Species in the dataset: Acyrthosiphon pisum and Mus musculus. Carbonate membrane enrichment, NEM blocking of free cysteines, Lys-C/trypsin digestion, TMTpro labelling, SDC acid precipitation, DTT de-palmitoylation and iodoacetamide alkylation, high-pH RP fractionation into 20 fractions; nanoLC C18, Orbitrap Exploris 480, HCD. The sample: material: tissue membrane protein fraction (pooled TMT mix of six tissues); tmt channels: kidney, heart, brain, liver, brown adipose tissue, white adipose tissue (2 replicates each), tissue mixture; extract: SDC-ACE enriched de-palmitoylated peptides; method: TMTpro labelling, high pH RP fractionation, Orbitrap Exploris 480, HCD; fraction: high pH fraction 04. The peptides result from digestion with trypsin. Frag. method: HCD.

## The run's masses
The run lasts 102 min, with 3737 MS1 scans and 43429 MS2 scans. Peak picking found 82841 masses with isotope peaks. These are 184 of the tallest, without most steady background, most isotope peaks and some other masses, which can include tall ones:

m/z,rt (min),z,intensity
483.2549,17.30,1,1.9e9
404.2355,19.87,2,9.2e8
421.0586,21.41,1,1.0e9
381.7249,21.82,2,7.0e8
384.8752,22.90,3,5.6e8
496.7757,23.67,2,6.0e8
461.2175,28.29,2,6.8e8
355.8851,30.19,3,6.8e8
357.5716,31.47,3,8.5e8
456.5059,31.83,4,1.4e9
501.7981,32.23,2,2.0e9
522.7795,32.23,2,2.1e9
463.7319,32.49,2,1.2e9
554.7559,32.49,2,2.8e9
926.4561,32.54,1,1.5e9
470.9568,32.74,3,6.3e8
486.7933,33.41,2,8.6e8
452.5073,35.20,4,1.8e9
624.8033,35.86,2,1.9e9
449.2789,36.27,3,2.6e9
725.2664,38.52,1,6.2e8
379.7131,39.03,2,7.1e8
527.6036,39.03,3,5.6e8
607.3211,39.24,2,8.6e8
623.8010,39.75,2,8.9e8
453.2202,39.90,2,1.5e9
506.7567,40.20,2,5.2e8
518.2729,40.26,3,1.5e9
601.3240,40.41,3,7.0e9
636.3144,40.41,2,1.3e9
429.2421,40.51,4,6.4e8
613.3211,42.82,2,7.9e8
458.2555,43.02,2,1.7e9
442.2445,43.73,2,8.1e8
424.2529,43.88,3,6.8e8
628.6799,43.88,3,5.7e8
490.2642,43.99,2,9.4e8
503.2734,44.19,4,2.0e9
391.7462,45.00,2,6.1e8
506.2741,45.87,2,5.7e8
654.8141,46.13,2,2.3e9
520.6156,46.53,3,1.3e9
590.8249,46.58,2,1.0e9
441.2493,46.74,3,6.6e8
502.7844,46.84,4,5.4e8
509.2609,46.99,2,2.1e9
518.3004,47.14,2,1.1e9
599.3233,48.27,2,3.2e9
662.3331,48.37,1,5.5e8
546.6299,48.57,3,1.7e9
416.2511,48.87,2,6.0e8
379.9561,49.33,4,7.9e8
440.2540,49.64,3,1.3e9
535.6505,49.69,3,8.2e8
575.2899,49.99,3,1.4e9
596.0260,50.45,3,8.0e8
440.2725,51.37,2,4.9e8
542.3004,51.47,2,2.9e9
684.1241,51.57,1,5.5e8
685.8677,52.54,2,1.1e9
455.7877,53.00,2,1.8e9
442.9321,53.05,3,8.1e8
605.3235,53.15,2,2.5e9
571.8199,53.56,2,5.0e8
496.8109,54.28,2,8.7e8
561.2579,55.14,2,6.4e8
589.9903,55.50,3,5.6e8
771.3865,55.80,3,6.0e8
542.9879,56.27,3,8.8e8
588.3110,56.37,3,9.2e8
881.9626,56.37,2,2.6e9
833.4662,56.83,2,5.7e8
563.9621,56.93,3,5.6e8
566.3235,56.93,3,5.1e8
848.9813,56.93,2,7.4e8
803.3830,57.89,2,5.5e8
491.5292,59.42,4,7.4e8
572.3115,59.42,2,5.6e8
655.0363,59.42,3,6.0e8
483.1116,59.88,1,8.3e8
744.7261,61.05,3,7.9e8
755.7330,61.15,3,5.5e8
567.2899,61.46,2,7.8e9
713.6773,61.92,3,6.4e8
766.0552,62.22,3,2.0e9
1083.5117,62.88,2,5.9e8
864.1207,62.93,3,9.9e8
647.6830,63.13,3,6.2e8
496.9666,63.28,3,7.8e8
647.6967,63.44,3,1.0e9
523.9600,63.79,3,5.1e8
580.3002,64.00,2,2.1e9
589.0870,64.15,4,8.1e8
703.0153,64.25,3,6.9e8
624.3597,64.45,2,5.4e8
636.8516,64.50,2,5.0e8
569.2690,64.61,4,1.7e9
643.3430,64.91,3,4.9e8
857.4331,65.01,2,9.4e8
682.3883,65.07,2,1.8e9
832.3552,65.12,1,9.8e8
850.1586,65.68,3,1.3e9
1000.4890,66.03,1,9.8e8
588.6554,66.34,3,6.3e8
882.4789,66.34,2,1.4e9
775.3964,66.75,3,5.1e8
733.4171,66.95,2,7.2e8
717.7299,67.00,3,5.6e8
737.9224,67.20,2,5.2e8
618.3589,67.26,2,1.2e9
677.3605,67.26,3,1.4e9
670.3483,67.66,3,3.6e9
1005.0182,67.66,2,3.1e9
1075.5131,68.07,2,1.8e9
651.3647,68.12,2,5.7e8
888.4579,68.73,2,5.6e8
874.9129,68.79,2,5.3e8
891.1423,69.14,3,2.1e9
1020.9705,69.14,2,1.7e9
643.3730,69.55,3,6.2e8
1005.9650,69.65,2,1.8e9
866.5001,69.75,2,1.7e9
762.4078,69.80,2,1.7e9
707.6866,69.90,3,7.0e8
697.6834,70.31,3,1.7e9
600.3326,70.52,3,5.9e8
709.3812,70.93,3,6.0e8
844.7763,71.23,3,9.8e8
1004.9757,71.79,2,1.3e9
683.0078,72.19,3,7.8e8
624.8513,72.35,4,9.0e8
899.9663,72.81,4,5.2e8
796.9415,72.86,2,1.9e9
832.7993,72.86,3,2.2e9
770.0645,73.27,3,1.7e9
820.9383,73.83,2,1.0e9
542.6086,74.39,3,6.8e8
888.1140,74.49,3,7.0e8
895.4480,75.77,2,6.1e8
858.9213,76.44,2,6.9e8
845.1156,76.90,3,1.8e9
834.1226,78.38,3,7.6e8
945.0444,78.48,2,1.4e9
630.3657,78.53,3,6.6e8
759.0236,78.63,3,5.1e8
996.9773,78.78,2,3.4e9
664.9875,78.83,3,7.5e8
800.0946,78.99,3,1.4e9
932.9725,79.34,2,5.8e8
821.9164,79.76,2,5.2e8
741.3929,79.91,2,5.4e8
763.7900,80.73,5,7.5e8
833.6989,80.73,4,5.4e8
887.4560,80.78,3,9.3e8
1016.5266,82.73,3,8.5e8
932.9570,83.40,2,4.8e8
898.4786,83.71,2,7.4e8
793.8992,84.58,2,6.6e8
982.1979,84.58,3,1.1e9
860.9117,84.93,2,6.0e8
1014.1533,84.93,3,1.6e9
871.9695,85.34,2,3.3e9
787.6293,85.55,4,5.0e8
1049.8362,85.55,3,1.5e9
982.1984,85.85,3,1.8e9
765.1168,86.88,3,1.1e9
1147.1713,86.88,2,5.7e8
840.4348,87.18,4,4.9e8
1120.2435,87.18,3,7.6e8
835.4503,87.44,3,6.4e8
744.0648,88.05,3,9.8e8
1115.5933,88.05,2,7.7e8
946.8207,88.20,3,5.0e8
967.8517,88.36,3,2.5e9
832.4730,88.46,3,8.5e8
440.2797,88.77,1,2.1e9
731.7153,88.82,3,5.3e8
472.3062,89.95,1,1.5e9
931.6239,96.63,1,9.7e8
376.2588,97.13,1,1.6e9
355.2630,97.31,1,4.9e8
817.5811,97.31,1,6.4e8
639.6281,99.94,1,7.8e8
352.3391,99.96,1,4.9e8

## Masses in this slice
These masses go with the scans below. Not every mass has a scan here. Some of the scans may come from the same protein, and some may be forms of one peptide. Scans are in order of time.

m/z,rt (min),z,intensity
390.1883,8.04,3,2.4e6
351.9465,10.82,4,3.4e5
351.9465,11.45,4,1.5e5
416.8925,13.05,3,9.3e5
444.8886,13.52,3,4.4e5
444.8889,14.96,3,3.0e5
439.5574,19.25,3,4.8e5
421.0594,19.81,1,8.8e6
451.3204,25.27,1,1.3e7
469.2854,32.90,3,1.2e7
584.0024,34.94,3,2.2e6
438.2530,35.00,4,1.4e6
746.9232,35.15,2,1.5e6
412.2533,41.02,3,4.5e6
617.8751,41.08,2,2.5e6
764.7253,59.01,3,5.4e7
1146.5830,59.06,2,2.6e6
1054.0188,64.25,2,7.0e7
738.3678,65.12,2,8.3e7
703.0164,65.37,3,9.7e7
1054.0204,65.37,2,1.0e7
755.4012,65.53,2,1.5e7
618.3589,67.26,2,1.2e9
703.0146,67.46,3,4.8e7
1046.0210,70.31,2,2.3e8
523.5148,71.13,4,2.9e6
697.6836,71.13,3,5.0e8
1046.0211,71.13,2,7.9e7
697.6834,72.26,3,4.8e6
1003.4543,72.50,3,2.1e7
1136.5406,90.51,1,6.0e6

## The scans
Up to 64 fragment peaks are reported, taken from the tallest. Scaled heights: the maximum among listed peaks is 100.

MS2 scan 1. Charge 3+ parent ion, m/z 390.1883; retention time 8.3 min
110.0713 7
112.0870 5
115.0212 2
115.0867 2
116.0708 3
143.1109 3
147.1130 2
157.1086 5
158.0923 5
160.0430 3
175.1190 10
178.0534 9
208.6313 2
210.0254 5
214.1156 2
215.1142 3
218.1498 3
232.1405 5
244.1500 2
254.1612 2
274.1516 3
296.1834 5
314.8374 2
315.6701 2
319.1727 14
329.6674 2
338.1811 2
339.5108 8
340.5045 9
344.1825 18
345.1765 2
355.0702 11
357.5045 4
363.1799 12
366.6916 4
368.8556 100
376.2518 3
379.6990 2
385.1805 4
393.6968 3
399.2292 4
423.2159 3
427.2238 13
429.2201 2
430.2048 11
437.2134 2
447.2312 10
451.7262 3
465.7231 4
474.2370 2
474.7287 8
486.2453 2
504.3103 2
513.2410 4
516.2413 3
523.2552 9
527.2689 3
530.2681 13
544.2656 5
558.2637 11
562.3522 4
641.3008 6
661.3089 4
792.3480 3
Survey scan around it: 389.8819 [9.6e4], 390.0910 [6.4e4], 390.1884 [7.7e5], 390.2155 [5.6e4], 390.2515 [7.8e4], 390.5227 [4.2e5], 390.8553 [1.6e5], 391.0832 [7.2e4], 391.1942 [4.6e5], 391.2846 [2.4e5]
Interpretation: RRMMM(+15.99)QSGR, probable, 85%; else RRMM(+15.99)MQSGR, outside chance, 10%
The peaks do not settle the modification site.
Protein: ADP/ATP translocase 1 (Slc25a4, P48962) (or a close relative)
Fragment assignments for the leading candidate:
| m/z | ion |
|---|---|
| 175.1190 | y1 |
| 232.1405 | y2 |
| 319.1727 | y3 |
| 447.2312 | y4 |
| 157.1086 | b2^2 |
| 158.0923 | y1-NH3 |
| 215.1142 | y2-NH3 |
| 429.2201 | y4-H2O |
| 430.2048 | y4-NH3 |
| 530.2681 | y5-CH4SO |
| 661.3089 | y6-CH4SO |
| 792.3480 | y7-CH4SO |
| 296.1834 | b2-NH3 |
| 427.2238 | b3-NH3 |
| 214.1156 | b3-NH3^2 |
| 558.2637 | b4-NH3 |
| 368.8556 | p-CH4SO^3 |
| 112.0870 | imm. R-NH3 |

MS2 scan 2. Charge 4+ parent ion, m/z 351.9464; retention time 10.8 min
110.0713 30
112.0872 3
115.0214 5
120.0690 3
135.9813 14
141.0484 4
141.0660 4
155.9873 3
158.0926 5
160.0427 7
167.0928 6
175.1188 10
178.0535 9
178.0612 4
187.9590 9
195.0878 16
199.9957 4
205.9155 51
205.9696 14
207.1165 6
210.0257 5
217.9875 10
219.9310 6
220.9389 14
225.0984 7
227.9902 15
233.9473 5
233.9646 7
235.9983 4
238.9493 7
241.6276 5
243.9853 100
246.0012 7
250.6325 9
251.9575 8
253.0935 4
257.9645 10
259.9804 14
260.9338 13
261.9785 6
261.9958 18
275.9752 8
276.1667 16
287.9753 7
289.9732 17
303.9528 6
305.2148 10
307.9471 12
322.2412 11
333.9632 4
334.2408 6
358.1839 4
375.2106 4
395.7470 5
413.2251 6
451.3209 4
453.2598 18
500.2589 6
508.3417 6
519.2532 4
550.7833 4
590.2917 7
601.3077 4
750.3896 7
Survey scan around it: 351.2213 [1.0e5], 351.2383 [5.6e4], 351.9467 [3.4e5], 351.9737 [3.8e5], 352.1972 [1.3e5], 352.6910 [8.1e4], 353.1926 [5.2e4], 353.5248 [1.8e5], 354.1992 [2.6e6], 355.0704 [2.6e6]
Interpretation: RGSGK(+304.21)DSHTR, secure, 99%
Protein: Myelin basic protein (Mbp, P04370)
Fragment assignments:
| m/z | ion |
|---|---|
| 175.1188 | y1 |
| 276.1667 | y2 |
| 413.2251 | y3 |
| 207.1165 | y3^2 |
| 500.2589 | y4 |
| 250.6325 | y4^2 |
| 358.1839 | b4 |
| 395.7470 | b5^2 |
| 453.2598 | b6^2 |
| 158.0926 | y1-NH3 |
| 241.6276 | y4-H2O^2 |
| 110.0713 | imm. H |
| 112.0872 | imm. R-NH3 |
| 305.2148 | whole tag |

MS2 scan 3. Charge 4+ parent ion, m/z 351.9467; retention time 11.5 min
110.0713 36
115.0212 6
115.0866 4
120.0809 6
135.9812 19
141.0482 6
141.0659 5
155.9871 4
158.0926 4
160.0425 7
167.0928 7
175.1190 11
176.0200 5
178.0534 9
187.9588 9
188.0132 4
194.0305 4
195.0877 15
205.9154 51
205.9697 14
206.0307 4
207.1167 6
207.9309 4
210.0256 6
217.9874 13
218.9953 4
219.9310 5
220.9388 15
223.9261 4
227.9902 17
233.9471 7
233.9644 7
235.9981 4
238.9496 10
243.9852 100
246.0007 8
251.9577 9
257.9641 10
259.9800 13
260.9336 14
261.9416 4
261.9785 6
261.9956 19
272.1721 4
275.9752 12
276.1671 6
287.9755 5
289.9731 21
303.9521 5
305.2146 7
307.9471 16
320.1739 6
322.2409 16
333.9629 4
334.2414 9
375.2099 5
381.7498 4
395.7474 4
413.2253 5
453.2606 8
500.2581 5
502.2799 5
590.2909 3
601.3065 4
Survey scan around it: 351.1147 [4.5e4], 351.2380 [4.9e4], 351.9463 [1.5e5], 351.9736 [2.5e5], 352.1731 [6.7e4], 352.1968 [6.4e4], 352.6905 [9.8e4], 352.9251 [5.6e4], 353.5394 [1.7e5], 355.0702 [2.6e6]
The same precursor as scan 2. The peaks in common include that scan's b5^2, b6^2, y1, y2, y3, y3^2 and y4.
Interpretation: RGSGK(+304.21)DSHTR, favoured, 70%
Protein: Myelin basic protein (Mbp, P04370), if the peptide is right
Fragment assignments:
| m/z | ion |
|---|---|
| 175.1190 | y1 |
| 276.1671 | y2 |
| 413.2253 | y3 |
| 207.1167 | y3^2 |
| 500.2581 | y4 |
| 395.7474 | b5^2 |
| 453.2606 | b6^2 |
| 158.0926 | y1-NH3 |
| 110.0713 | imm. H |
| 305.2146 | whole tag |

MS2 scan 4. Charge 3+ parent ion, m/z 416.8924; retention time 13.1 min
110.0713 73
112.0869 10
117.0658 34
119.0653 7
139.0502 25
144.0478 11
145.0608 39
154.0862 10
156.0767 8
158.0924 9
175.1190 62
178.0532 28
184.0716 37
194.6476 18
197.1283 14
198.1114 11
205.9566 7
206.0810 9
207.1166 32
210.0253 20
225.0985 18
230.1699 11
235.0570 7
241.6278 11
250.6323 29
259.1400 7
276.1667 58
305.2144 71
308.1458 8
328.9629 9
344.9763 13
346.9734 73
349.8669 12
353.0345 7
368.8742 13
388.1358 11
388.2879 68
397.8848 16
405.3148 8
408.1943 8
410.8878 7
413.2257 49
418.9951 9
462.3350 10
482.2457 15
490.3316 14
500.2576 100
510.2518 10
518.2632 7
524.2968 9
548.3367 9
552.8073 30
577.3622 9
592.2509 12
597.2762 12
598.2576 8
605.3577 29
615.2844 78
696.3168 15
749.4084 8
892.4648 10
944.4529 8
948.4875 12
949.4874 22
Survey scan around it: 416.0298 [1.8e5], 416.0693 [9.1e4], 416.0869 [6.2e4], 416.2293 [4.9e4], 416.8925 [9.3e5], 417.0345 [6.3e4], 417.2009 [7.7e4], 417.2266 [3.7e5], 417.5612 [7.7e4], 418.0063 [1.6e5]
Compared with scan 2, the neutral mass is about 156.10 Da lighter. The peaks in common include that scan's y1, y2, y3, y3^2, y4 and y4^2.
Interpretation: GSGK(+304.21)DSHTR, secure, 99%
Protein: Myelin basic protein (Mbp, P04370)
Fragment assignments:
| m/z | ion |
|---|---|
| 175.1190 | y1 |
| 276.1667 | y2 |
| 413.2257 | y3 |
| 207.1166 | y3^2 |
| 500.2576 | y4 |
| 250.6323 | y4^2 |
| 615.2844 | y5 |
| 308.1458 | y5^2 |
| 524.2968 | y6^2 |
| 349.8669 | y6^3 |
| 552.8073 | y7^2 |
| 368.8742 | y7^3 |
| 397.8848 | y8^3 |
| 145.0608 | b2 |
| 749.4084 | b5 |
| 158.0924 | y1-NH3 |
| 259.1400 | y2-NH3 |
| 198.1114 | y3-H2O^2 |
| 482.2457 | y4-H2O |
| 241.6278 | y4-H2O^2 |
| 597.2762 | y5-H2O |
| 598.2576 | y5-NH3 |
| 184.0716 | b3-H2O |
| 117.0658 | a2 |
| 410.8878 | p-H2O^3 |
| 225.0985 | internal SH |
| 462.3350 | internal GK(+304.21)-CO |
| 490.3316 | internal GK(+304.21) |
| 548.3367 | internal K(+304.21)D |
| 577.3622 | internal SGK(+304.21) |
| 605.3577 | internal GK(+304.21)D |
| 110.0713 | imm. H |
| 112.0869 | imm. R-NH3 |
| 305.2144 | whole tag |

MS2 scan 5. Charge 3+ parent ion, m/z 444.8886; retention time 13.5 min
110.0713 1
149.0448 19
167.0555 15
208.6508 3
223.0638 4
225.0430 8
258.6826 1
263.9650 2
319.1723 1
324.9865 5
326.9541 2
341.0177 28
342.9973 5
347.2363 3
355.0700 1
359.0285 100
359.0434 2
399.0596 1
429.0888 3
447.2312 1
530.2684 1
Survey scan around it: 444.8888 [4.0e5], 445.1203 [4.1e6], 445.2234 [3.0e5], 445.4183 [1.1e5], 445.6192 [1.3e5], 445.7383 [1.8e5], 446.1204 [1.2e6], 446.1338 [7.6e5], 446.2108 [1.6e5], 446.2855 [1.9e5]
Interpretation: (+304.21)-RMM(+15.99)M(+15.99)QSGR, outside chance, 35%; else (+304.21)-RM(+15.99)MM(+15.99)QSGR, outside chance, 30%; else (+304.21)-RM(+15.99)M(+15.99)MQSGR, outside chance, 25%
The peaks do not settle the modification site.
Protein: ADP/ATP translocase 1 (Slc25a4, P48962) (or a close relative)
Fragment assignments for the leading candidate:
| m/z | ion |
|---|---|
| 319.1723 | y3 |
| 447.2312 | y4 |
| 530.2684 | y5-CH4SO |

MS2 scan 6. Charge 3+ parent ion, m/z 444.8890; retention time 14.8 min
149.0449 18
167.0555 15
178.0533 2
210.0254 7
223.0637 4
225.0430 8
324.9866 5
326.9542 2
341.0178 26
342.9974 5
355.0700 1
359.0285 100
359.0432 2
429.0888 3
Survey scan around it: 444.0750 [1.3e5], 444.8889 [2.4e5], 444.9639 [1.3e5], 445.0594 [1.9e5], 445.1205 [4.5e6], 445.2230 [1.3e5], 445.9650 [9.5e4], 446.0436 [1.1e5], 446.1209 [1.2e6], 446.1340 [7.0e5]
Interpretation: (+304.21)-RMM(+15.99)M(+15.99)QSGR, outside chance, 25%; else (+304.21)-RM(+15.99)MM(+15.99)QSGR, outside chance, 20%; else (+304.21)-RM(+15.99)M(+15.99)MQSGR, outside chance, 15%
The peaks do not settle the modification site.
Protein: ADP/ATP translocase 1 (Slc25a4, P48962) (or a close relative), if the peptide is right
Fragment assignments for the leading candidate: none

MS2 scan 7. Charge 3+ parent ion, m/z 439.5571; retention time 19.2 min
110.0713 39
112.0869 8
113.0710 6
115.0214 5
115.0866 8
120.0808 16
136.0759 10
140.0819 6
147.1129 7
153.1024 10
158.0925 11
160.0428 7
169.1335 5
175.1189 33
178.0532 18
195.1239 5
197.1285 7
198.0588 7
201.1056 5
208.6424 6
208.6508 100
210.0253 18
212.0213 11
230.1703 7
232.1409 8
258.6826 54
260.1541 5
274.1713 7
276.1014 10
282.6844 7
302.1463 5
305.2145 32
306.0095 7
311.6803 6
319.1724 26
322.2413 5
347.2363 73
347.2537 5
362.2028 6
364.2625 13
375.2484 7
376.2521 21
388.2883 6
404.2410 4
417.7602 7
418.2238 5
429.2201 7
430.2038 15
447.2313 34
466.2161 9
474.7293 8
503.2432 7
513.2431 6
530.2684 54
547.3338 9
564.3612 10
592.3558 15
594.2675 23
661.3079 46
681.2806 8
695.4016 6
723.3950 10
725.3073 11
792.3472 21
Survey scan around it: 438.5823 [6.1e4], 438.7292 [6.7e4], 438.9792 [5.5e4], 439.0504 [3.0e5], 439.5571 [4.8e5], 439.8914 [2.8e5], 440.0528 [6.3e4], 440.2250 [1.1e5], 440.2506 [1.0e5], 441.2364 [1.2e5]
Compared with scan 1, the neutral mass is about 148.11 Da heavier. Recurring here: that scan's y1, y2, y3 and y4.
Interpretation: (+304.21)-RMMM(+15.99)QSGR, secure, 99%
Protein: ADP/ATP translocase 1 (Slc25a4, P48962) (or a close relative)
Fragment assignments:
| m/z | ion |
|---|---|
| 175.1189 | y1 |
| 232.1409 | y2 |
| 319.1724 | y3 |
| 447.2313 | y4 |
| 594.2675 | y5 |
| 725.3073 | y6 |
| 592.3558 | b2 |
| 723.3950 | b3 |
| 362.2028 | b3^2 |
| 158.0925 | y1-NH3 |
| 302.1463 | y3-NH3 |
| 429.2201 | y4-H2O |
| 430.2038 | y4-NH3 |
| 530.2684 | y5-CH4SO |
| 661.3079 | y6-CH4SO |
| 792.3472 | y7-CH4SO |
| 564.3612 | a2 |
| 695.4016 | a3 |
| 418.2238 | p-CH4SO^3 |
| 112.0869 | imm. R-NH3 |
| 305.2145 | whole tag |

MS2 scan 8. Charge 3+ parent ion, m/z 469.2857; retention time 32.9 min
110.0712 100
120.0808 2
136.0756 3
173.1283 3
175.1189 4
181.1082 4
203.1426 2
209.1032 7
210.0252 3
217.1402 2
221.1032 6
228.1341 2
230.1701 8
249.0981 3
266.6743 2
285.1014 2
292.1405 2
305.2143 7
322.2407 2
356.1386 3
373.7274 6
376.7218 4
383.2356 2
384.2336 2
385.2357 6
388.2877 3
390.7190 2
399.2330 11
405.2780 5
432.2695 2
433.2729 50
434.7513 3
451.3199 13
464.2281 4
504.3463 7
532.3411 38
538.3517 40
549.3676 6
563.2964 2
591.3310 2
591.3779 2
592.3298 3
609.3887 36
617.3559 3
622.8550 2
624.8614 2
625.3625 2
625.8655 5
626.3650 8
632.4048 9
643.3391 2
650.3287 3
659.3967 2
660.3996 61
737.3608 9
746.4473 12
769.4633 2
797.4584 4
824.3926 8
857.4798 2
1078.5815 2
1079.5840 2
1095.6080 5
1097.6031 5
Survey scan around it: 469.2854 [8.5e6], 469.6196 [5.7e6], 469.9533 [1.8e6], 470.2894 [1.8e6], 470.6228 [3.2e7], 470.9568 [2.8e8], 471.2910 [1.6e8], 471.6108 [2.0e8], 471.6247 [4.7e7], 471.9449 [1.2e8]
Interpretation: (+304.21)-QVQHASK(+304.21), secure, 99%
Protein: ADP/ATP translocase 1 (Slc25a4, P48962) (or a close relative)
Fragment assignments:
| m/z | ion |
|---|---|
| 451.3199 | y1 |
| 538.3517 | y2 |
| 609.3887 | y3 |
| 746.4473 | y4 |
| 373.7274 | y4^2 |
| 433.2729 | b1 |
| 532.3411 | b2 |
| 660.3996 | b3 |
| 797.4584 | b4 |
| 399.2330 | b4^2 |
| 434.7513 | b5^2 |
| 591.3779 | y3-H2O |
| 857.4798 | y5-NH3 |
| 390.7190 | b4-NH3^2 |
| 405.2780 | a1 |
| 504.3463 | a2 |
| 632.4048 | a3 |
| 769.4633 | a4 |
| 181.1082 | internal HA-CO |
| 209.1032 | internal HA |
| 228.1341 | internal VQ |
| 110.0712 | imm. H |
| 305.2143 | whole tag |

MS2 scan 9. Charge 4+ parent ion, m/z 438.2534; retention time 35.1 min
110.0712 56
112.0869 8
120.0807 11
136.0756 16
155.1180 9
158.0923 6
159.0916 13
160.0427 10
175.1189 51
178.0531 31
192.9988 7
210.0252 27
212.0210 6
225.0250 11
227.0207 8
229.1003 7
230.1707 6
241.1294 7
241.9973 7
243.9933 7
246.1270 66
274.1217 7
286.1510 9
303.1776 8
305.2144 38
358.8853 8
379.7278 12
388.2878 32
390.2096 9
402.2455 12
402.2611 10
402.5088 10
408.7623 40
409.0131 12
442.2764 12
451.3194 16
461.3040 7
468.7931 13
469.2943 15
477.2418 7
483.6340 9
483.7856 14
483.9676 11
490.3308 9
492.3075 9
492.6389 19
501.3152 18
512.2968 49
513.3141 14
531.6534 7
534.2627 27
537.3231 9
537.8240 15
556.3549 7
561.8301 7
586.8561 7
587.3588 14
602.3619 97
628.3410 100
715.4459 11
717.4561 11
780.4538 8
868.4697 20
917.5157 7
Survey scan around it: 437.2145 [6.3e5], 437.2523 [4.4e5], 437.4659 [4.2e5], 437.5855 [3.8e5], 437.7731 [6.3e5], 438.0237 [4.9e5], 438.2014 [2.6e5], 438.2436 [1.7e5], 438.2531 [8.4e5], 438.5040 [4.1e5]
Interpretation: TRLAADVGK(+304.21)GSSQR, secure, 99%
Protein: ADP/ATP translocase 1 (Slc25a4, P48962)
Fragment assignments:
| m/z | ion |
|---|---|
| 175.1189 | y1 |
| 303.1776 | y2 |
| 390.2096 | y3 |
| 477.2418 | y4 |
| 534.2627 | y5 |
| 483.7856 | y6^2 |
| 512.2968 | y7^2 |
| 561.8301 | y8^2 |
| 442.2764 | b4 |
| 513.3141 | b5 |
| 628.3410 | b6 |
| 158.0923 | y1-NH3 |
| 286.1510 | y2-NH3 |
| 241.1294 | b2-NH3 |
| 112.0869 | imm. R-NH3 |
| 305.2144 | whole tag |

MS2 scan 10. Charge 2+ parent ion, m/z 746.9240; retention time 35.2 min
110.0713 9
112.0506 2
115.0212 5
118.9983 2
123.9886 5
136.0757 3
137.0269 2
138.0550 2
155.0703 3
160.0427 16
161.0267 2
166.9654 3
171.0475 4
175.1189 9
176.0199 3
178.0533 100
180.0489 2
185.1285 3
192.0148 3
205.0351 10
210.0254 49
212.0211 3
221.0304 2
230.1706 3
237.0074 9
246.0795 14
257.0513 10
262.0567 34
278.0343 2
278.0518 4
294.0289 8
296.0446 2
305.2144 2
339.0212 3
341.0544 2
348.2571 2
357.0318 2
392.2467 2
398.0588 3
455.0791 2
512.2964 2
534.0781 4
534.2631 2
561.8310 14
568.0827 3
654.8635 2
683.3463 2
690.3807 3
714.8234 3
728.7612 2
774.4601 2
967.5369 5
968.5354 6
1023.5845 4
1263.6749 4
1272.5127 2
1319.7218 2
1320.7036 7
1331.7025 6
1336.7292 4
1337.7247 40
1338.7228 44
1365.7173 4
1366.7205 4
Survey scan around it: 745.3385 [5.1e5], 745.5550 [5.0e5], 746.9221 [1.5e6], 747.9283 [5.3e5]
Compared with scan 9, the neutral mass is about 257.15 Da lighter. Recurring here: that scan's y1, y5, y7^2 and y8^2. Shifted by that mass: that scan's b4 to 185.1285 (b2 here).
Interpretation: LAADVGK(+304.21)GSSQR, favoured, 70%
Protein: ADP/ATP translocase 1 (Slc25a4, P48962), if the peptide is right
Fragment assignments:
| m/z | ion |
|---|---|
| 175.1189 | y1 |
| 534.2631 | y5 |
| 1023.5845 | y7 |
| 512.2964 | y7^2 |
| 561.8310 | y8^2 |
| 654.8635 | y10^2 |
| 690.3807 | y11^2 |
| 185.1285 | b2 |
| 305.2144 | whole tag |

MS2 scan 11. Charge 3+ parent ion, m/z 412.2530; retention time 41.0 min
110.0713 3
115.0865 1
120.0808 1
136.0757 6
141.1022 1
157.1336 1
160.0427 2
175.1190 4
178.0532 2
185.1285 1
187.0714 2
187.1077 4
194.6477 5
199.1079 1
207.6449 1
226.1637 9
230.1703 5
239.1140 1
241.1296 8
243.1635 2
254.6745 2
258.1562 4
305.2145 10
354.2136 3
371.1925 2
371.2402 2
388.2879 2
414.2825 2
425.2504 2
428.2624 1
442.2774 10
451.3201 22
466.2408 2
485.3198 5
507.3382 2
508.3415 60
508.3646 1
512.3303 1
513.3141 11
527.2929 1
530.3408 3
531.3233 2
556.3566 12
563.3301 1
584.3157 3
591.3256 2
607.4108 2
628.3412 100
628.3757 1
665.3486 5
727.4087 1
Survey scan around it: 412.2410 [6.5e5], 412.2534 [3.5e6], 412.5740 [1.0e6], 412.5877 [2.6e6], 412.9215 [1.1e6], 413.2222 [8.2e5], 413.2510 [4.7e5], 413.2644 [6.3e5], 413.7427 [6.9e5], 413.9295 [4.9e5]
Compared with scan 9, this peptide measures about 515.25 Da lighter. Recurring here: scan 9's b4, b5 and b6. Shifted by that mass, divided by the ion's charge: that scan's y6^2 to 226.1637 (y1^2 here), y7^2 to 254.6745 (y2^2 here).
Interpretation: TRLAADVGK(+304.21), secure, 99%
Protein: ADP/ATP translocase 1 (Slc25a4, P48962) (or a close relative)
Fragment assignments:
| m/z | ion |
|---|---|
| 451.3201 | y1 |
| 226.1637 | y1^2 |
| 508.3415 | y2 |
| 254.6745 | y2^2 |
| 607.4108 | y3 |
| 258.1562 | b2 |
| 371.2402 | b3 |
| 442.2774 | b4 |
| 513.3141 | b5 |
| 628.3412 | b6 |
| 727.4087 | b7 |
| 241.1296 | b2-NH3 |
| 354.2136 | b3-NH3 |
| 425.2504 | b4-NH3 |
| 414.2825 | a4 |
| 485.3198 | a5 |
| 157.1336 | internal LA-CO |
| 185.1285 | internal LA |
| 187.0714 | internal AD |
| 371.1925 | internal LAAD |
| 305.2145 | whole tag |

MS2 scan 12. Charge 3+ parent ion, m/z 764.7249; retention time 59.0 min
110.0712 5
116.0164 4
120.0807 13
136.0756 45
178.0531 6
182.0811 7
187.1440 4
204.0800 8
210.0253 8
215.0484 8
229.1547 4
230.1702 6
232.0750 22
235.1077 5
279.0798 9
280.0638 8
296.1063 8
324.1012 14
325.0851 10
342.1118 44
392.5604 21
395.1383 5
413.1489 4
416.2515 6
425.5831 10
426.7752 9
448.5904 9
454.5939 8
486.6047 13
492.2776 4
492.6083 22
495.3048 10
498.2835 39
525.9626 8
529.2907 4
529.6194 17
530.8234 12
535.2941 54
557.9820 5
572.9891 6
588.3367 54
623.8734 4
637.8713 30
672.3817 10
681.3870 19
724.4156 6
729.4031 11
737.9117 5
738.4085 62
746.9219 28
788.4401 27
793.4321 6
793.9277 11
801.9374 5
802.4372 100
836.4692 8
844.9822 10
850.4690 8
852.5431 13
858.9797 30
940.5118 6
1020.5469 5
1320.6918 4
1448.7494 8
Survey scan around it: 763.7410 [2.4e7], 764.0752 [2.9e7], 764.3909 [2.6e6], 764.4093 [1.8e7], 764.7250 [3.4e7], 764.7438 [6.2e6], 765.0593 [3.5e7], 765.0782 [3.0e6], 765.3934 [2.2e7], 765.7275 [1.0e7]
Interpretation: (+304.21)-K(+304.21)DHADVSNQLYAC(+57.02)Y, secure, 99%
Protein: V-type proton ATPase subunit B, brain isoform (Atp6v1b2, P62814)
Fragment assignments:
| m/z | ion |
|---|---|
| 182.0811 | y1 |
| 342.1118 | y2 |
| 413.1489 | y3 |
| 852.5431 | b2 |
| 426.7752 | b2^2 |
| 495.3048 | b3^2 |
| 530.8234 | b4^2 |
| 588.3367 | b5^2 |
| 637.8713 | b6^2 |
| 681.3870 | b7^2 |
| 738.4085 | b8^2 |
| 802.4372 | b9^2 |
| 858.9797 | b10^2 |
| 940.5118 | b11^2 |
| 324.1012 | y2-H2O |
| 395.1383 | y3-H2O |
| 672.3817 | b7-H2O^2 |
| 729.4031 | b8-H2O^2 |
| 793.4321 | b9-H2O^2 |
| 793.9277 | b9-NH3^2 |
| 850.4690 | b10-NH3^2 |
| 204.0800 | internal AC(+57.02)-CO |
| 232.0750 | internal AC(+57.02) |
| 235.1077 | internal YA |
| 110.0712 | imm. H |
| 136.0756 | imm. Y |

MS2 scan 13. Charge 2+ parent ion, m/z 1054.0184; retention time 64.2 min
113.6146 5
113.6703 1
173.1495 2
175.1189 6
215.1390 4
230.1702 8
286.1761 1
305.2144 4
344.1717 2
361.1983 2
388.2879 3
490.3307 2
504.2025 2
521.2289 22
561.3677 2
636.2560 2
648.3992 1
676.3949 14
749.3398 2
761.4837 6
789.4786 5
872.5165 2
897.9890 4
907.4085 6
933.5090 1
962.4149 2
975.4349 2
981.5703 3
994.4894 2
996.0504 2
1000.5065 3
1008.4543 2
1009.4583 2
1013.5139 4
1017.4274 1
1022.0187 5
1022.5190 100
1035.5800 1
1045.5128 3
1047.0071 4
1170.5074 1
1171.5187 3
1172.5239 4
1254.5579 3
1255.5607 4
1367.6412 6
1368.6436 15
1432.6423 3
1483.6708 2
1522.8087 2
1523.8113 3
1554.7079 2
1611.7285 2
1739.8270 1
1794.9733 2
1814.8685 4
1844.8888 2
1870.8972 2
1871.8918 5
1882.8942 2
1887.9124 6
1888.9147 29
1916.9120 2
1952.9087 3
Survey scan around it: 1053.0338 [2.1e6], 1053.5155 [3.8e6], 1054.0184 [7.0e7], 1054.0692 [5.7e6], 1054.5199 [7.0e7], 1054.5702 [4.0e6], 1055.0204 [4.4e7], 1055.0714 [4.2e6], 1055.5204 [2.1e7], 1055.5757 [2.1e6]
Interpretation: K(+304.21)GADIM(+15.99)YTGTLDC(+57.02)WR, uncertain, 55%; else (+304.21)-KGADIM(+15.99)YTGTLDC(+57.02)WR, uncertain, 45%
The peaks do not settle the modification site.
Protein: ADP/ATP translocase 1 (Slc25a4, P48962)
Fragment assignments for the leading candidate:
| m/z | ion |
|---|---|
| 175.1189 | y1 |
| 361.1983 | y2 |
| 521.2289 | y3 |
| 636.2560 | y4 |
| 749.3398 | y5 |
| 907.4085 | y7 |
| 1008.4543 | y8 |
| 1171.5187 | y9 |
| 490.3307 | b2 |
| 561.3677 | b3 |
| 676.3949 | b4 |
| 789.4786 | b5 |
| 344.1717 | y2-NH3 |
| 504.2025 | y3-NH3 |
| 1254.5579 | y10-CH4SO |
| 1367.6412 | y11-CH4SO |
| 872.5165 | b6-CH4SO |
| 1035.5800 | b7-CH4SO |
| 1522.8087 | b12-CH4SO |
| 648.3992 | a4 |
| 761.4837 | a5 |
| 1022.0187 | p-CH4SO^2 |
| 1045.5128 | p-NH3^2 |
| 305.2144 | whole tag |
| 1009.4583 | y8 13C |
| 1172.5239 | y9 13C |

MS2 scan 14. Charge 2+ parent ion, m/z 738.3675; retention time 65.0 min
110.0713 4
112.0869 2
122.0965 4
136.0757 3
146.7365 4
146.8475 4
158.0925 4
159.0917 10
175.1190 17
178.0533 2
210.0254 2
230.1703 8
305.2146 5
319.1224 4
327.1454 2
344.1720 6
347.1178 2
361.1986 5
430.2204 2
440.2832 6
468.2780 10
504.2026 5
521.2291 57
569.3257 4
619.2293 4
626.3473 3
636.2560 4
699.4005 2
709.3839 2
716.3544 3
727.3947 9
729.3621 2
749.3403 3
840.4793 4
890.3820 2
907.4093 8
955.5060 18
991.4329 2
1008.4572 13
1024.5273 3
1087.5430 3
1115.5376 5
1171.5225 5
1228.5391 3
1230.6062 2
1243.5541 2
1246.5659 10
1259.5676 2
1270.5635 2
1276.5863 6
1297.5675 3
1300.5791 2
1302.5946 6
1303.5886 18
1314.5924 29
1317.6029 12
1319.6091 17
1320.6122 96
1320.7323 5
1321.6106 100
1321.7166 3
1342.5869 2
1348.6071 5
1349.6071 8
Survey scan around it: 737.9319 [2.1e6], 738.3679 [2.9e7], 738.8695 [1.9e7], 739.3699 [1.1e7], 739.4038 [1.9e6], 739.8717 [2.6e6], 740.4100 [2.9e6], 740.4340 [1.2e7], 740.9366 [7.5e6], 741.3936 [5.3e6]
Interpretation: (+304.21)-YTGTLDC(+57.02)WR, secure, 99%
Protein: ADP/ATP translocase 1 (Slc25a4, P48962) (or a close relative)
Fragment assignments:
| m/z | ion |
|---|---|
| 175.1190 | y1 |
| 361.1986 | y2 |
| 521.2291 | y3 |
| 636.2560 | y4 |
| 749.3403 | y5 |
| 907.4093 | y7 |
| 1008.4572 | y8 |
| 468.2780 | b1 |
| 569.3257 | b2 |
| 626.3473 | b3 |
| 727.3947 | b4 |
| 840.4793 | b5 |
| 955.5060 | b6 |
| 1115.5376 | b7 |
| 158.0925 | y1-NH3 |
| 344.1720 | y2-NH3 |
| 504.2026 | y3-NH3 |
| 619.2293 | y4-NH3 |
| 890.3820 | y7-NH3 |
| 991.4329 | y8-NH3 |
| 709.3839 | b4-H2O |
| 440.2832 | a1 |
| 699.4005 | a4 |
| 1087.5430 | a7 |
| 729.3621 | p-H2O^2 |
| 112.0869 | imm. R-NH3 |
| 136.0757 | imm. Y |
| 159.0917 | imm. W |
| 305.2146 | whole tag |

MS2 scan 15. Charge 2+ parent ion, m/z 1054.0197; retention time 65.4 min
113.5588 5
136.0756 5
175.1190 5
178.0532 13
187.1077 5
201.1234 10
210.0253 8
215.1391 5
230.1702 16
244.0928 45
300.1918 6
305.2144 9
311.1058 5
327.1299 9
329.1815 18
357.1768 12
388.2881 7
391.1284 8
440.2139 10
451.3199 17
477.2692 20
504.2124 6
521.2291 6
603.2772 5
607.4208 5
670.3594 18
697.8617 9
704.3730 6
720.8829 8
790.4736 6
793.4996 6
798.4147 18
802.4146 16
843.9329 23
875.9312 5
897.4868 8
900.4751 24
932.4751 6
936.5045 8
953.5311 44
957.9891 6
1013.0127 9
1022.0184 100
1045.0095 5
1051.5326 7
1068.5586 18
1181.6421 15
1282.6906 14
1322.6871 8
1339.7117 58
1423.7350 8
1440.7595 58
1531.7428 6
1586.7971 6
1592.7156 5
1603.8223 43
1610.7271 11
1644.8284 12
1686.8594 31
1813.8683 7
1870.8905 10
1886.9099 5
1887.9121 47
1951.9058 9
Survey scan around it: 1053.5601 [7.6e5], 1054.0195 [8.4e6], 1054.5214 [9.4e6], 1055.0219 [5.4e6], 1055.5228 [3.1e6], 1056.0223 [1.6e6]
Interpretation: GADIM(+15.99)YTGTLDC(+57.02)WRK(+304.21), secure, 99%
Protein: ADP/ATP translocase 1 (Slc25a4, P48962)
Fragment assignments:
| m/z | ion |
|---|---|
| 451.3199 | y1 |
| 607.4208 | y2 |
| 793.4996 | y3 |
| 953.5311 | y4 |
| 1068.5586 | y5 |
| 1181.6421 | y6 |
| 1282.6906 | y7 |
| 1339.7117 | y8 |
| 670.3594 | y8^2 |
| 1440.7595 | y9 |
| 720.8829 | y9^2 |
| 1603.8223 | y10 |
| 802.4146 | y10^2 |
| 875.9312 | y11^2 |
| 932.4751 | y12^2 |
| 244.0928 | b3 |
| 357.1768 | b4 |
| 504.2124 | b5 |
| 936.5045 | y4-NH3 |
| 1051.5326 | y5-NH3 |
| 1322.6871 | y8-NH3 |
| 1423.7350 | y9-NH3 |
| 1586.7971 | y10-NH3 |
| 1686.8594 | y11-CH4SO |
| 843.9329 | y11-CH4SO^2 |
| 900.4751 | y12-CH4SO^2 |
| 440.2139 | b5-CH4SO |
| 603.2772 | b6-CH4SO |
| 1592.7156 | b14-CH4SO |
| 329.1815 | a4 |
| 1022.0184 | p-CH4SO^2 |
| 1045.0095 | p-H2O^2 |
| 215.1391 | internal TL |
| 311.1058 | internal M(+15.99)Y |
| 136.0756 | imm. Y |
| 305.2144 | whole tag |

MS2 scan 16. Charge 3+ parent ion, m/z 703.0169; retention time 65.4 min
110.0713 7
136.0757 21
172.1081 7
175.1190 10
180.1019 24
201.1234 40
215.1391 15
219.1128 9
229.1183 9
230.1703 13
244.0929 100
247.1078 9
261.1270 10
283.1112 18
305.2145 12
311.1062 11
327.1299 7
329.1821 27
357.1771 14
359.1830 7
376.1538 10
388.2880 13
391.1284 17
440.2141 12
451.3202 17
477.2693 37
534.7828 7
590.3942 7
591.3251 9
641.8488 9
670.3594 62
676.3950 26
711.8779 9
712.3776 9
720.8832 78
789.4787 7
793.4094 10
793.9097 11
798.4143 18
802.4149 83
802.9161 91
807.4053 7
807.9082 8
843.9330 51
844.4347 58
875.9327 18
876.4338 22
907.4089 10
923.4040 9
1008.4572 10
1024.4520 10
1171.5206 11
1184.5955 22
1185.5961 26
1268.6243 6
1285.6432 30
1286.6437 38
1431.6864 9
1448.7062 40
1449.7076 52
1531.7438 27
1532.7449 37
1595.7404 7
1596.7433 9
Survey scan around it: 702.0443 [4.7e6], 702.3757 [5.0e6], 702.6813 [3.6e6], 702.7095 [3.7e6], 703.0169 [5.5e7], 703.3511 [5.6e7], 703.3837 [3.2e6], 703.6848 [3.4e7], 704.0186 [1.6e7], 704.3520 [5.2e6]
Same neutral mass as scan 15, at another charge and at about the same time. Recurring here: that scan's b3, b4, y1, y8^2, y9^2, y10^2 and y11^2.
Interpretation: GADIM(+15.99)YTGTLDC(+57.02)WRK(+304.21), secure, 99%
Protein: ADP/ATP translocase 1 (Slc25a4, P48962)
Fragment assignments:
| m/z | ion |
|---|---|
| 451.3202 | y1 |
| 477.2693 | y4^2 |
| 534.7828 | y5^2 |
| 591.3251 | y6^2 |
| 641.8488 | y7^2 |
| 670.3594 | y8^2 |
| 720.8832 | y9^2 |
| 802.4149 | y10^2 |
| 875.9327 | y11^2 |
| 244.0929 | b3 |
| 357.1771 | b4 |
| 590.3942 | y2-NH3 |
| 711.8779 | y9-H2O^2 |
| 793.4094 | y10-H2O^2 |
| 843.9330 | y11-CH4SO^2 |
| 440.2141 | b5-CH4SO |
| 329.1821 | a4 |
| 376.1538 | internal DIM(+15.99) |
| 136.0757 | imm. Y |
| 305.2145 | whole tag |
| 712.3776 | y9-H2O^2 13C |
| 793.9097 | y10-H2O^2 13C |
| 802.9161 | y10^2 13C |
| 844.4347 | y11-CH4SO^2 13C |
| 876.4338 | y11^2 13C |

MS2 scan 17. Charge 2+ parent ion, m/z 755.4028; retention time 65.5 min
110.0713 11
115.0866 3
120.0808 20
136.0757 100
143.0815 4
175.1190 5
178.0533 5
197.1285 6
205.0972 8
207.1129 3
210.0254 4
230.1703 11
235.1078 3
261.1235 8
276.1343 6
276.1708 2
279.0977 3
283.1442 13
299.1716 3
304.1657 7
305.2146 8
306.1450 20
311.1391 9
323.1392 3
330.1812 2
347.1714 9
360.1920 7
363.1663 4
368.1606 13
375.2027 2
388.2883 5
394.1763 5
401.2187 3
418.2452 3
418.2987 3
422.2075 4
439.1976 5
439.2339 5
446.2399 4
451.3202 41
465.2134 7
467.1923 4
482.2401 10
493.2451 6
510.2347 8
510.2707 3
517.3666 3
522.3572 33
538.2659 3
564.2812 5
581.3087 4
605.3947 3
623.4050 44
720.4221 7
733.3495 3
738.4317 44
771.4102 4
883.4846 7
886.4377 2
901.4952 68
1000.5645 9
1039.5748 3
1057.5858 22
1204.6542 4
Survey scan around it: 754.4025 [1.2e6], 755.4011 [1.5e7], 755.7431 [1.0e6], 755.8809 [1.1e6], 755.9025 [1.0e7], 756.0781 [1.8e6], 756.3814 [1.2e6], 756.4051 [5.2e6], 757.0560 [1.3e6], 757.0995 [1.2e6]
Interpretation: AAYFGVYDTAK(+304.21), secure, 99%
Protein: ADP/ATP translocase 1 (Slc25a4, P48962)
Fragment assignments:
| m/z | ion |
|---|---|
| 451.3202 | y1 |
| 522.3572 | y2 |
| 623.4050 | y3 |
| 738.4317 | y4 |
| 901.4952 | y5 |
| 1000.5645 | y6 |
| 1057.5858 | y7 |
| 1204.6542 | y8 |
| 143.0815 | b2 |
| 306.1450 | b3 |
| 510.2347 | b5 |
| 605.3947 | y3-H2O |
| 720.4221 | y4-H2O |
| 883.4846 | y5-H2O |
| 1039.5748 | y7-H2O |
| 115.0866 | a2 |
| 482.2401 | a5 |
| 205.0972 | internal FG |
| 207.1129 | internal AY-CO |
| 235.1078 | internal AY |
| 279.0977 | internal YD |
| 283.1442 | internal YF-CO |
| 304.1657 | internal FGV |
| 311.1391 | internal YF |
| 368.1606 | internal YFG |
| 439.1976 | internal AYFG |
| 120.0808 | imm. F |
| 136.0757 | imm. Y |
| 305.2146 | whole tag |

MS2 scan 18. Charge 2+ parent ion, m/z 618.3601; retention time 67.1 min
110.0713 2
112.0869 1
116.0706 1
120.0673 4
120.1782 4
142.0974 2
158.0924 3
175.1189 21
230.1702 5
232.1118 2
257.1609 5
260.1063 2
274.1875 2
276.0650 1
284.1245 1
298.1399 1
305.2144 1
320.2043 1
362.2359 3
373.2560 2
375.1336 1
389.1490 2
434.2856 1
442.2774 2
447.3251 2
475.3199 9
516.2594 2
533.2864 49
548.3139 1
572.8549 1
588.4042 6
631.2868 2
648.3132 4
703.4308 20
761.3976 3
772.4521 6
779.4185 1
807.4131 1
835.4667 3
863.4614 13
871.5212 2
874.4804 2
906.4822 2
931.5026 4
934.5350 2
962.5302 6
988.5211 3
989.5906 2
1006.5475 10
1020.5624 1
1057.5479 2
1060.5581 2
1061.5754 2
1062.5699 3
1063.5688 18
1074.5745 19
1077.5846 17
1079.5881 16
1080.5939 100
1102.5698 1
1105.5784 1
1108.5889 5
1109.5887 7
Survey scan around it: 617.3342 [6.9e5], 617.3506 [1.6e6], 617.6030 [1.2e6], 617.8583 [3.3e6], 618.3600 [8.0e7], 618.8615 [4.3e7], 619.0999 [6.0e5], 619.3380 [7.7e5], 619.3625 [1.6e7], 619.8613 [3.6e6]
Interpretation: (+304.21)-GIIDC(+57.02)VVR, secure, 99%
Protein: ADP/ATP translocase 1 (Slc25a4, P48962) (or a close relative)
Fragment assignments:
| m/z | ion |
|---|---|
| 175.1189 | y1 |
| 274.1875 | y2 |
| 373.2560 | y3 |
| 533.2864 | y4 |
| 648.3132 | y5 |
| 761.3976 | y6 |
| 874.4804 | y7 |
| 362.2359 | b1 |
| 475.3199 | b2 |
| 588.4042 | b3 |
| 703.4308 | b4 |
| 863.4614 | b5 |
| 962.5302 | b6 |
| 158.0924 | y1-NH3 |
| 257.1609 | y2-NH3 |
| 516.2594 | y4-NH3 |
| 631.2868 | y5-NH3 |
| 447.3251 | a2 |
| 835.4667 | a5 |
| 934.5350 | a6 |
| 375.1336 | internal DC(+57.02)V |
| 389.1490 | internal IDC(+57.02) |
| 112.0869 | imm. R-NH3 |
| 305.2144 | whole tag |

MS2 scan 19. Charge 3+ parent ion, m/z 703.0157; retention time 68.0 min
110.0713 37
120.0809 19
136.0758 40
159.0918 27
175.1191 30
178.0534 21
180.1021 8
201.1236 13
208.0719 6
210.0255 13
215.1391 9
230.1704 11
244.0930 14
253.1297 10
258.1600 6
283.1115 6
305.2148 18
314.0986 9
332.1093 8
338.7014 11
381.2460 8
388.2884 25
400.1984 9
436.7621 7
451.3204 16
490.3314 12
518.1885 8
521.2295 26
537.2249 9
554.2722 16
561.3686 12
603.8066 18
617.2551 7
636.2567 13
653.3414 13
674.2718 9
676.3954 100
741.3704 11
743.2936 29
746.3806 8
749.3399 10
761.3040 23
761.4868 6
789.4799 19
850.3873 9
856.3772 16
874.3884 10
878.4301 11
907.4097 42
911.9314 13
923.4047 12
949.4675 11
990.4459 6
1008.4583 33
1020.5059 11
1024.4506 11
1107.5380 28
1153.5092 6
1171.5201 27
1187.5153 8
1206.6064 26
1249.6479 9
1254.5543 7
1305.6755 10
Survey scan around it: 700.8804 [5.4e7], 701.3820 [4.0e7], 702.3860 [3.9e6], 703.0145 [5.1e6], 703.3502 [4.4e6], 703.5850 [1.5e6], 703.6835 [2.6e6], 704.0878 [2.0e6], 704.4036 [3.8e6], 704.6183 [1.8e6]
Relative to scan 14, this peptide measures about 631.30 Da heavier. Shared peaks include scan 14's y1, y3, y4, y5, y7 and y8.
Interpretation: K(+304.21)GADIM(+15.99)YTGTLDC(+57.02)WR, secure, 98%
Protein: ADP/ATP translocase 1 (Slc25a4, P48962)
Fragment assignments:
| m/z | ion |
|---|---|
| 175.1191 | y1 |
| 521.2295 | y3 |
| 636.2567 | y4 |
| 749.3399 | y5 |
| 850.3873 | y6 |
| 907.4097 | y7 |
| 1008.4583 | y8 |
| 1171.5201 | y9 |
| 490.3314 | b2 |
| 561.3686 | b3 |
| 676.3954 | b4 |
| 338.7014 | b4^2 |
| 789.4799 | b5 |
| 990.4459 | y8-H2O |
| 1153.5092 | y9-H2O |
| 1254.5543 | y10-CH4SO |
| 761.4868 | a5 |
| 215.1391 | internal TL |
| 244.0930 | internal GAD |
| 136.0758 | imm. Y |
| 159.0918 | imm. W |
| 305.2148 | whole tag |

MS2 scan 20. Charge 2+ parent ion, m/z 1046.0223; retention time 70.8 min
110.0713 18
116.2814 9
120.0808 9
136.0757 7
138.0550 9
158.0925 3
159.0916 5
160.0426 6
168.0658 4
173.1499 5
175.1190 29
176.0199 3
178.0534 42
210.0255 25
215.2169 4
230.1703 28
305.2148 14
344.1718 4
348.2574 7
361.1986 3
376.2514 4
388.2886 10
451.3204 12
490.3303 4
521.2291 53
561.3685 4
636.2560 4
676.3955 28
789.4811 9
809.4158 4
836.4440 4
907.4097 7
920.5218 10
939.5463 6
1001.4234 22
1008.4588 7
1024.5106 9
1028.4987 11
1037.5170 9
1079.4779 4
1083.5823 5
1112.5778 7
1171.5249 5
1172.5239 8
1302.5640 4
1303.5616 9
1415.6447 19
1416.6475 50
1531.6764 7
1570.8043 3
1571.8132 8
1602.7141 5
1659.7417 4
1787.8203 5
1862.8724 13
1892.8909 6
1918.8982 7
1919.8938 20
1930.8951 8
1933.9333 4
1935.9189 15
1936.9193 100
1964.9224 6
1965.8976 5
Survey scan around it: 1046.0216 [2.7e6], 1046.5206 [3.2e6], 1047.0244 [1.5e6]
Relative to scan 19, this peptide measures about 16.00 Da lighter. Shared peaks include that scan's b4, b5, y1, y3, y4, y7, y8 and y9.
Interpretation: (+304.21)-KGADIMYTGTLDC(+57.02)WR, favoured, 80%; else K(+304.21)GADIMYTGTLDC(+57.02)WR, outside chance, 15%
The peaks do not settle the modification site.
Protein: ADP/ATP translocase 1 (Slc25a4, P48962)
Fragment assignments for the leading candidate:
| m/z | ion |
|---|---|
| 175.1190 | y1 |
| 361.1986 | y2 |
| 521.2291 | y3 |
| 636.2560 | y4 |
| 907.4097 | y7 |
| 1008.4588 | y8 |
| 1171.5249 | y9 |
| 1302.5640 | y10 |
| 1415.6447 | y11 |
| 490.3303 | b2 |
| 561.3685 | b3 |
| 676.3955 | b4 |
| 789.4811 | b5 |
| 920.5218 | b6 |
| 1083.5823 | b7 |
| 1570.8043 | b12 |
| 158.0925 | y1-NH3 |
| 344.1718 | y2-NH3 |
| 1037.5170 | p-NH3^2 |
| 136.0757 | imm. Y |
| 159.0916 | imm. W |
| 305.2148 | whole tag |

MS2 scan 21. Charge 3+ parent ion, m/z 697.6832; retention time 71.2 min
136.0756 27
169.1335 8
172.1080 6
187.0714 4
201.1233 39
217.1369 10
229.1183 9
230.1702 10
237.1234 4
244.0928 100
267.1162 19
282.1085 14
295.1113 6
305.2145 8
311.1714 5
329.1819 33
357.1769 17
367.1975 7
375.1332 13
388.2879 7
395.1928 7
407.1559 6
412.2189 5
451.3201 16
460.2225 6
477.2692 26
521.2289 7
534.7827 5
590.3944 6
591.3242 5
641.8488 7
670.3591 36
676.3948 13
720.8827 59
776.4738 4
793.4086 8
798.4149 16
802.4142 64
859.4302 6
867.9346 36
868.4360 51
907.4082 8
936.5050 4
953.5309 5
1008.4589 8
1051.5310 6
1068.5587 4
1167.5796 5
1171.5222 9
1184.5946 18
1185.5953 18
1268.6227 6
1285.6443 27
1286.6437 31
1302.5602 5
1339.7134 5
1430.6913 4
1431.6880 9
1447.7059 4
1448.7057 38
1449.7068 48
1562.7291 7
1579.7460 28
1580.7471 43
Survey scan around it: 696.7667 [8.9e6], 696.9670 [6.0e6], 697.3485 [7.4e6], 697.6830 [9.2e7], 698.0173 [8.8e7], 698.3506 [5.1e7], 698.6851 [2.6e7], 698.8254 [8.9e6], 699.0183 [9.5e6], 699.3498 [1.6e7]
Compared with scan 15, this peptide measures about 16.00 Da lighter. The peaks in common include that scan's b4, y1, y4, y5, y8, y8^2, y9^2 and y10^2. Moved by the same mass, divided by the ion's charge: that scan's y11^2 to 867.9346.
Interpretation: GADIMYTGTLDC(+57.02)WRK(+304.21), secure, 99%
Protein: ADP/ATP translocase 1 (Slc25a4, P48962)
Fragment assignments:
| m/z | ion |
|---|---|
| 451.3201 | y1 |
| 953.5309 | y4 |
| 477.2692 | y4^2 |
| 1068.5587 | y5 |
| 534.7827 | y5^2 |
| 591.3242 | y6^2 |
| 641.8488 | y7^2 |
| 1339.7134 | y8 |
| 670.3591 | y8^2 |
| 720.8827 | y9^2 |
| 802.4142 | y10^2 |
| 867.9346 | y11^2 |
| 244.0928 | b3 |
| 357.1769 | b4 |
| 590.3944 | y2-NH3 |
| 776.4738 | y3-NH3 |
| 936.5050 | y4-NH3 |
| 1051.5310 | y5-NH3 |
| 793.4086 | y10-H2O^2 |
| 329.1819 | a4 |
| 187.0714 | internal AD |
| 201.1233 | internal DI-CO |
| 229.1183 | internal DI |
| 267.1162 | internal MY-CO |
| 295.1113 | internal MY |
| 136.0756 | imm. Y |
| 305.2145 | whole tag |
| 868.4360 | y11^2 13C |

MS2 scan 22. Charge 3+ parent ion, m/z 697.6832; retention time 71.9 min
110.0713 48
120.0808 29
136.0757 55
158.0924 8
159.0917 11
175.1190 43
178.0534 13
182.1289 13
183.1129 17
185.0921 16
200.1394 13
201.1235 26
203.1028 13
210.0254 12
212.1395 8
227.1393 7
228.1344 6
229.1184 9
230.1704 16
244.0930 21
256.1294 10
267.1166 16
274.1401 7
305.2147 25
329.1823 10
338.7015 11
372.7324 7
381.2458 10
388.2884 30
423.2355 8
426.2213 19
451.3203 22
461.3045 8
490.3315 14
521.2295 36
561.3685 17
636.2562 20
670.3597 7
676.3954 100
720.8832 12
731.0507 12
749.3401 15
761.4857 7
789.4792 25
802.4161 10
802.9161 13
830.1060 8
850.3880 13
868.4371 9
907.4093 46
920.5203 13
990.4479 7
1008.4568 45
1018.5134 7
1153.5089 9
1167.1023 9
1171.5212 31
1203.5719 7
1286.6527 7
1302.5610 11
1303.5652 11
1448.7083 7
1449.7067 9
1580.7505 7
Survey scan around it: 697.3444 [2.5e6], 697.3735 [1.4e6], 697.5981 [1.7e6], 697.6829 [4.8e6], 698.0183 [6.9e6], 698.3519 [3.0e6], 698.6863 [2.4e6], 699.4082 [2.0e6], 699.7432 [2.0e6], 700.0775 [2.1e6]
Against scan 19, this peptide measures about 16.00 Da lighter. The peaks in common include scan 19's y1, y3, y4, y5, y6, y7, y8 and y9.
Interpretation: K(+304.21)GADIMYTGTLDC(+57.02)WR, probable, 95%
Protein: ADP/ATP translocase 1 (Slc25a4, P48962)
Fragment assignments:
| m/z | ion |
|---|---|
| 175.1190 | y1 |
| 521.2295 | y3 |
| 636.2562 | y4 |
| 749.3401 | y5 |
| 850.3880 | y6 |
| 907.4093 | y7 |
| 1008.4568 | y8 |
| 1171.5212 | y9 |
| 1302.5610 | y10 |
| 490.3315 | b2 |
| 561.3685 | b3 |
| 676.3954 | b4 |
| 338.7015 | b4^2 |
| 789.4792 | b5 |
| 920.5203 | b6 |
| 158.0924 | y1-NH3 |
| 990.4479 | y8-H2O |
| 1153.5089 | y9-H2O |
| 761.4857 | a5 |
| 201.1235 | internal DI-CO |
| 229.1184 | internal DI |
| 244.0930 | internal GAD |
| 136.0757 | imm. Y |
| 159.0917 | imm. W |
| 305.2147 | whole tag |
| 1303.5652 | y10 13C |

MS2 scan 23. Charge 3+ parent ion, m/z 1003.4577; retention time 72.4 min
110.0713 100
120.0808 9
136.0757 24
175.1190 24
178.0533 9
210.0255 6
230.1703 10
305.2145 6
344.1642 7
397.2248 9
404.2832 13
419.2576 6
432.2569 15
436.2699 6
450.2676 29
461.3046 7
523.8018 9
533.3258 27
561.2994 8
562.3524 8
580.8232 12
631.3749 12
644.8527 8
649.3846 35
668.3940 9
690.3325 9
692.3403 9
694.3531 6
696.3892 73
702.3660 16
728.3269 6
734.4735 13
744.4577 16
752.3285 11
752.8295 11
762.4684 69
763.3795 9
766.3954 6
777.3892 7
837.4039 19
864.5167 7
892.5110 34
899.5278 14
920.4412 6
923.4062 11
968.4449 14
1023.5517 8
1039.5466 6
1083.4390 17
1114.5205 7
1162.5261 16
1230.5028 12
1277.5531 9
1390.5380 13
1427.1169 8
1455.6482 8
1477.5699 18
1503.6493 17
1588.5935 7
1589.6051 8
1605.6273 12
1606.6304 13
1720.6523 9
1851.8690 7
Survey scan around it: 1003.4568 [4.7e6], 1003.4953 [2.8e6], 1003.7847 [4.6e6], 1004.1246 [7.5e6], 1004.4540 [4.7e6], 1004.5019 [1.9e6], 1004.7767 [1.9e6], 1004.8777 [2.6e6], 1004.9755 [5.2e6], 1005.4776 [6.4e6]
Interpretation: (+304.21)-GVTSLHFNQDQSC(+57.02)FC(+57.02)C(+57.02)AMETGVR, secure, 98%
Protein: WD repeat domain phosphoinositide-interacting protein 4 (Wdr45, Q91VM3)
Fragment assignments:
| m/z | ion |
|---|---|
| 175.1190 | y1 |
| 432.2569 | y4 |
| 561.2994 | y5 |
| 692.3403 | y6 |
| 763.3795 | y7 |
| 923.4062 | y8 |
| 1083.4390 | y9 |
| 1230.5028 | y10 |
| 1390.5380 | y11 |
| 1477.5699 | y12 |
| 1605.6273 | y13 |
| 1720.6523 | y14 |
| 461.3046 | b2 |
| 562.3524 | b3 |
| 649.3846 | b4 |
| 762.4684 | b5 |
| 899.5278 | b6 |
| 450.2676 | b6^2 |
| 523.8018 | b7^2 |
| 580.8232 | b8^2 |
| 644.8527 | b9^2 |
| 702.3660 | b10^2 |
| 766.3954 | b11^2 |
| 1588.5935 | y13-NH3 |
| 631.3749 | b4-H2O |
| 744.4577 | b5-H2O |
| 734.4735 | a5 |
| 110.0713 | imm. H |
| 120.0808 | imm. F |
| 305.2145 | whole tag |
| 1589.6051 | y13-NH3 13C |
| 1606.6304 | y13 13C |

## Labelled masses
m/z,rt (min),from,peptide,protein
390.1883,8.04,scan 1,RRMMM(+15.99)QSGR (site uncertain),Slc25a4 (or a close relative)
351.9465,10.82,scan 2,RGSGK(+304.21)DSHTR,Mbp
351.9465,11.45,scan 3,RGSGK(+304.21)DSHTR (uncertain),"Mbp, if the peptide is right"
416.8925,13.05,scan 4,GSGK(+304.21)DSHTR,Mbp
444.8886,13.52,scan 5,(+304.21)-RMM(+15.99)M(+15.99)QSGR (site uncertain),Slc25a4 (or a close relative)
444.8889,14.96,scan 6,(+304.21)-RMM(+15.99)M(+15.99)QSGR (only a guess),"Slc25a4 (or a close relative), if the peptide is right"
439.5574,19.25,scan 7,(+304.21)-RMMM(+15.99)QSGR,Slc25a4 (or a close relative)
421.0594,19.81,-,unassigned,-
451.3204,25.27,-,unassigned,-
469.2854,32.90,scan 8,(+304.21)-QVQHASK(+304.21),Slc25a4 (or a close relative)
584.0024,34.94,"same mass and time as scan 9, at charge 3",TRLAADVGK(+304.21)GSSQR,Slc25a4
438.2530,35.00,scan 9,TRLAADVGK(+304.21)GSSQR,Slc25a4
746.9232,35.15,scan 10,LAADVGK(+304.21)GSSQR (uncertain),"Slc25a4, if the peptide is right"
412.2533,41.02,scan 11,TRLAADVGK(+304.21),Slc25a4 (or a close relative)
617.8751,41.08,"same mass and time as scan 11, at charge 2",TRLAADVGK(+304.21),Slc25a4 (or a close relative)
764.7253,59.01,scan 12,(+304.21)-K(+304.21)DHADVSNQLYAC(+57.02)Y,Atp6v1b2
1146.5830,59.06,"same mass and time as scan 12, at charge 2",(+304.21)-K(+304.21)DHADVSNQLYAC(+57.02)Y,Atp6v1b2
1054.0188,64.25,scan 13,K(+304.21)GADIM(+15.99)YTGTLDC(+57.02)WR (site uncertain),Slc25a4
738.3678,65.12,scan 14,(+304.21)-YTGTLDC(+57.02)WR,Slc25a4 (or a close relative)
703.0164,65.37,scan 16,GADIM(+15.99)YTGTLDC(+57.02)WRK(+304.21),Slc25a4
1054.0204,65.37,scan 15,GADIM(+15.99)YTGTLDC(+57.02)WRK(+304.21),Slc25a4
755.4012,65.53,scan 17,AAYFGVYDTAK(+304.21),Slc25a4
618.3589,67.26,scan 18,(+304.21)-GIIDC(+57.02)VVR,Slc25a4 (or a close relative)
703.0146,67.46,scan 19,K(+304.21)GADIM(+15.99)YTGTLDC(+57.02)WR,Slc25a4
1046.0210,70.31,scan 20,(+304.21)-KGADIMYTGTLDC(+57.02)WR (site uncertain),Slc25a4
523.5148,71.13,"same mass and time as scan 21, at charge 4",GADIMYTGTLDC(+57.02)WRK(+304.21),Slc25a4
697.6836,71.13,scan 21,GADIMYTGTLDC(+57.02)WRK(+304.21),Slc25a4
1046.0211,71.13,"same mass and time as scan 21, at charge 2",GADIMYTGTLDC(+57.02)WRK(+304.21),Slc25a4
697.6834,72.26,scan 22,K(+304.21)GADIMYTGTLDC(+57.02)WR,Slc25a4
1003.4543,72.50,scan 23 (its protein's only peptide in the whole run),(+304.21)-GVTSLHFNQDQSC(+57.02)FC(+57.02)C(+57.02)AMETGVR,Wdr45 (rests on one peptide)
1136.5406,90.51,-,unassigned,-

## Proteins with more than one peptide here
- Scans 1, 5, 7, 8, 9, 11, 13, 14, 15, 16, 17, 18, 19, 20, 21 and 22: 10 peptides of ADP/ATP translocase 1 (Slc25a4, P48962). These scans cover residues 37-43, 53-60, 139-152, 189-199 and 236-260 of its 298 residues. 6 of the peptides could also come from a close relative. Scans 6 and 10 may belong here too.
- Scans 2 and 4: 2 peptides of Myelin basic protein (Mbp, P04370). These scans cover residues 186-195 of its 250 residues. Scan 3 may belong here too.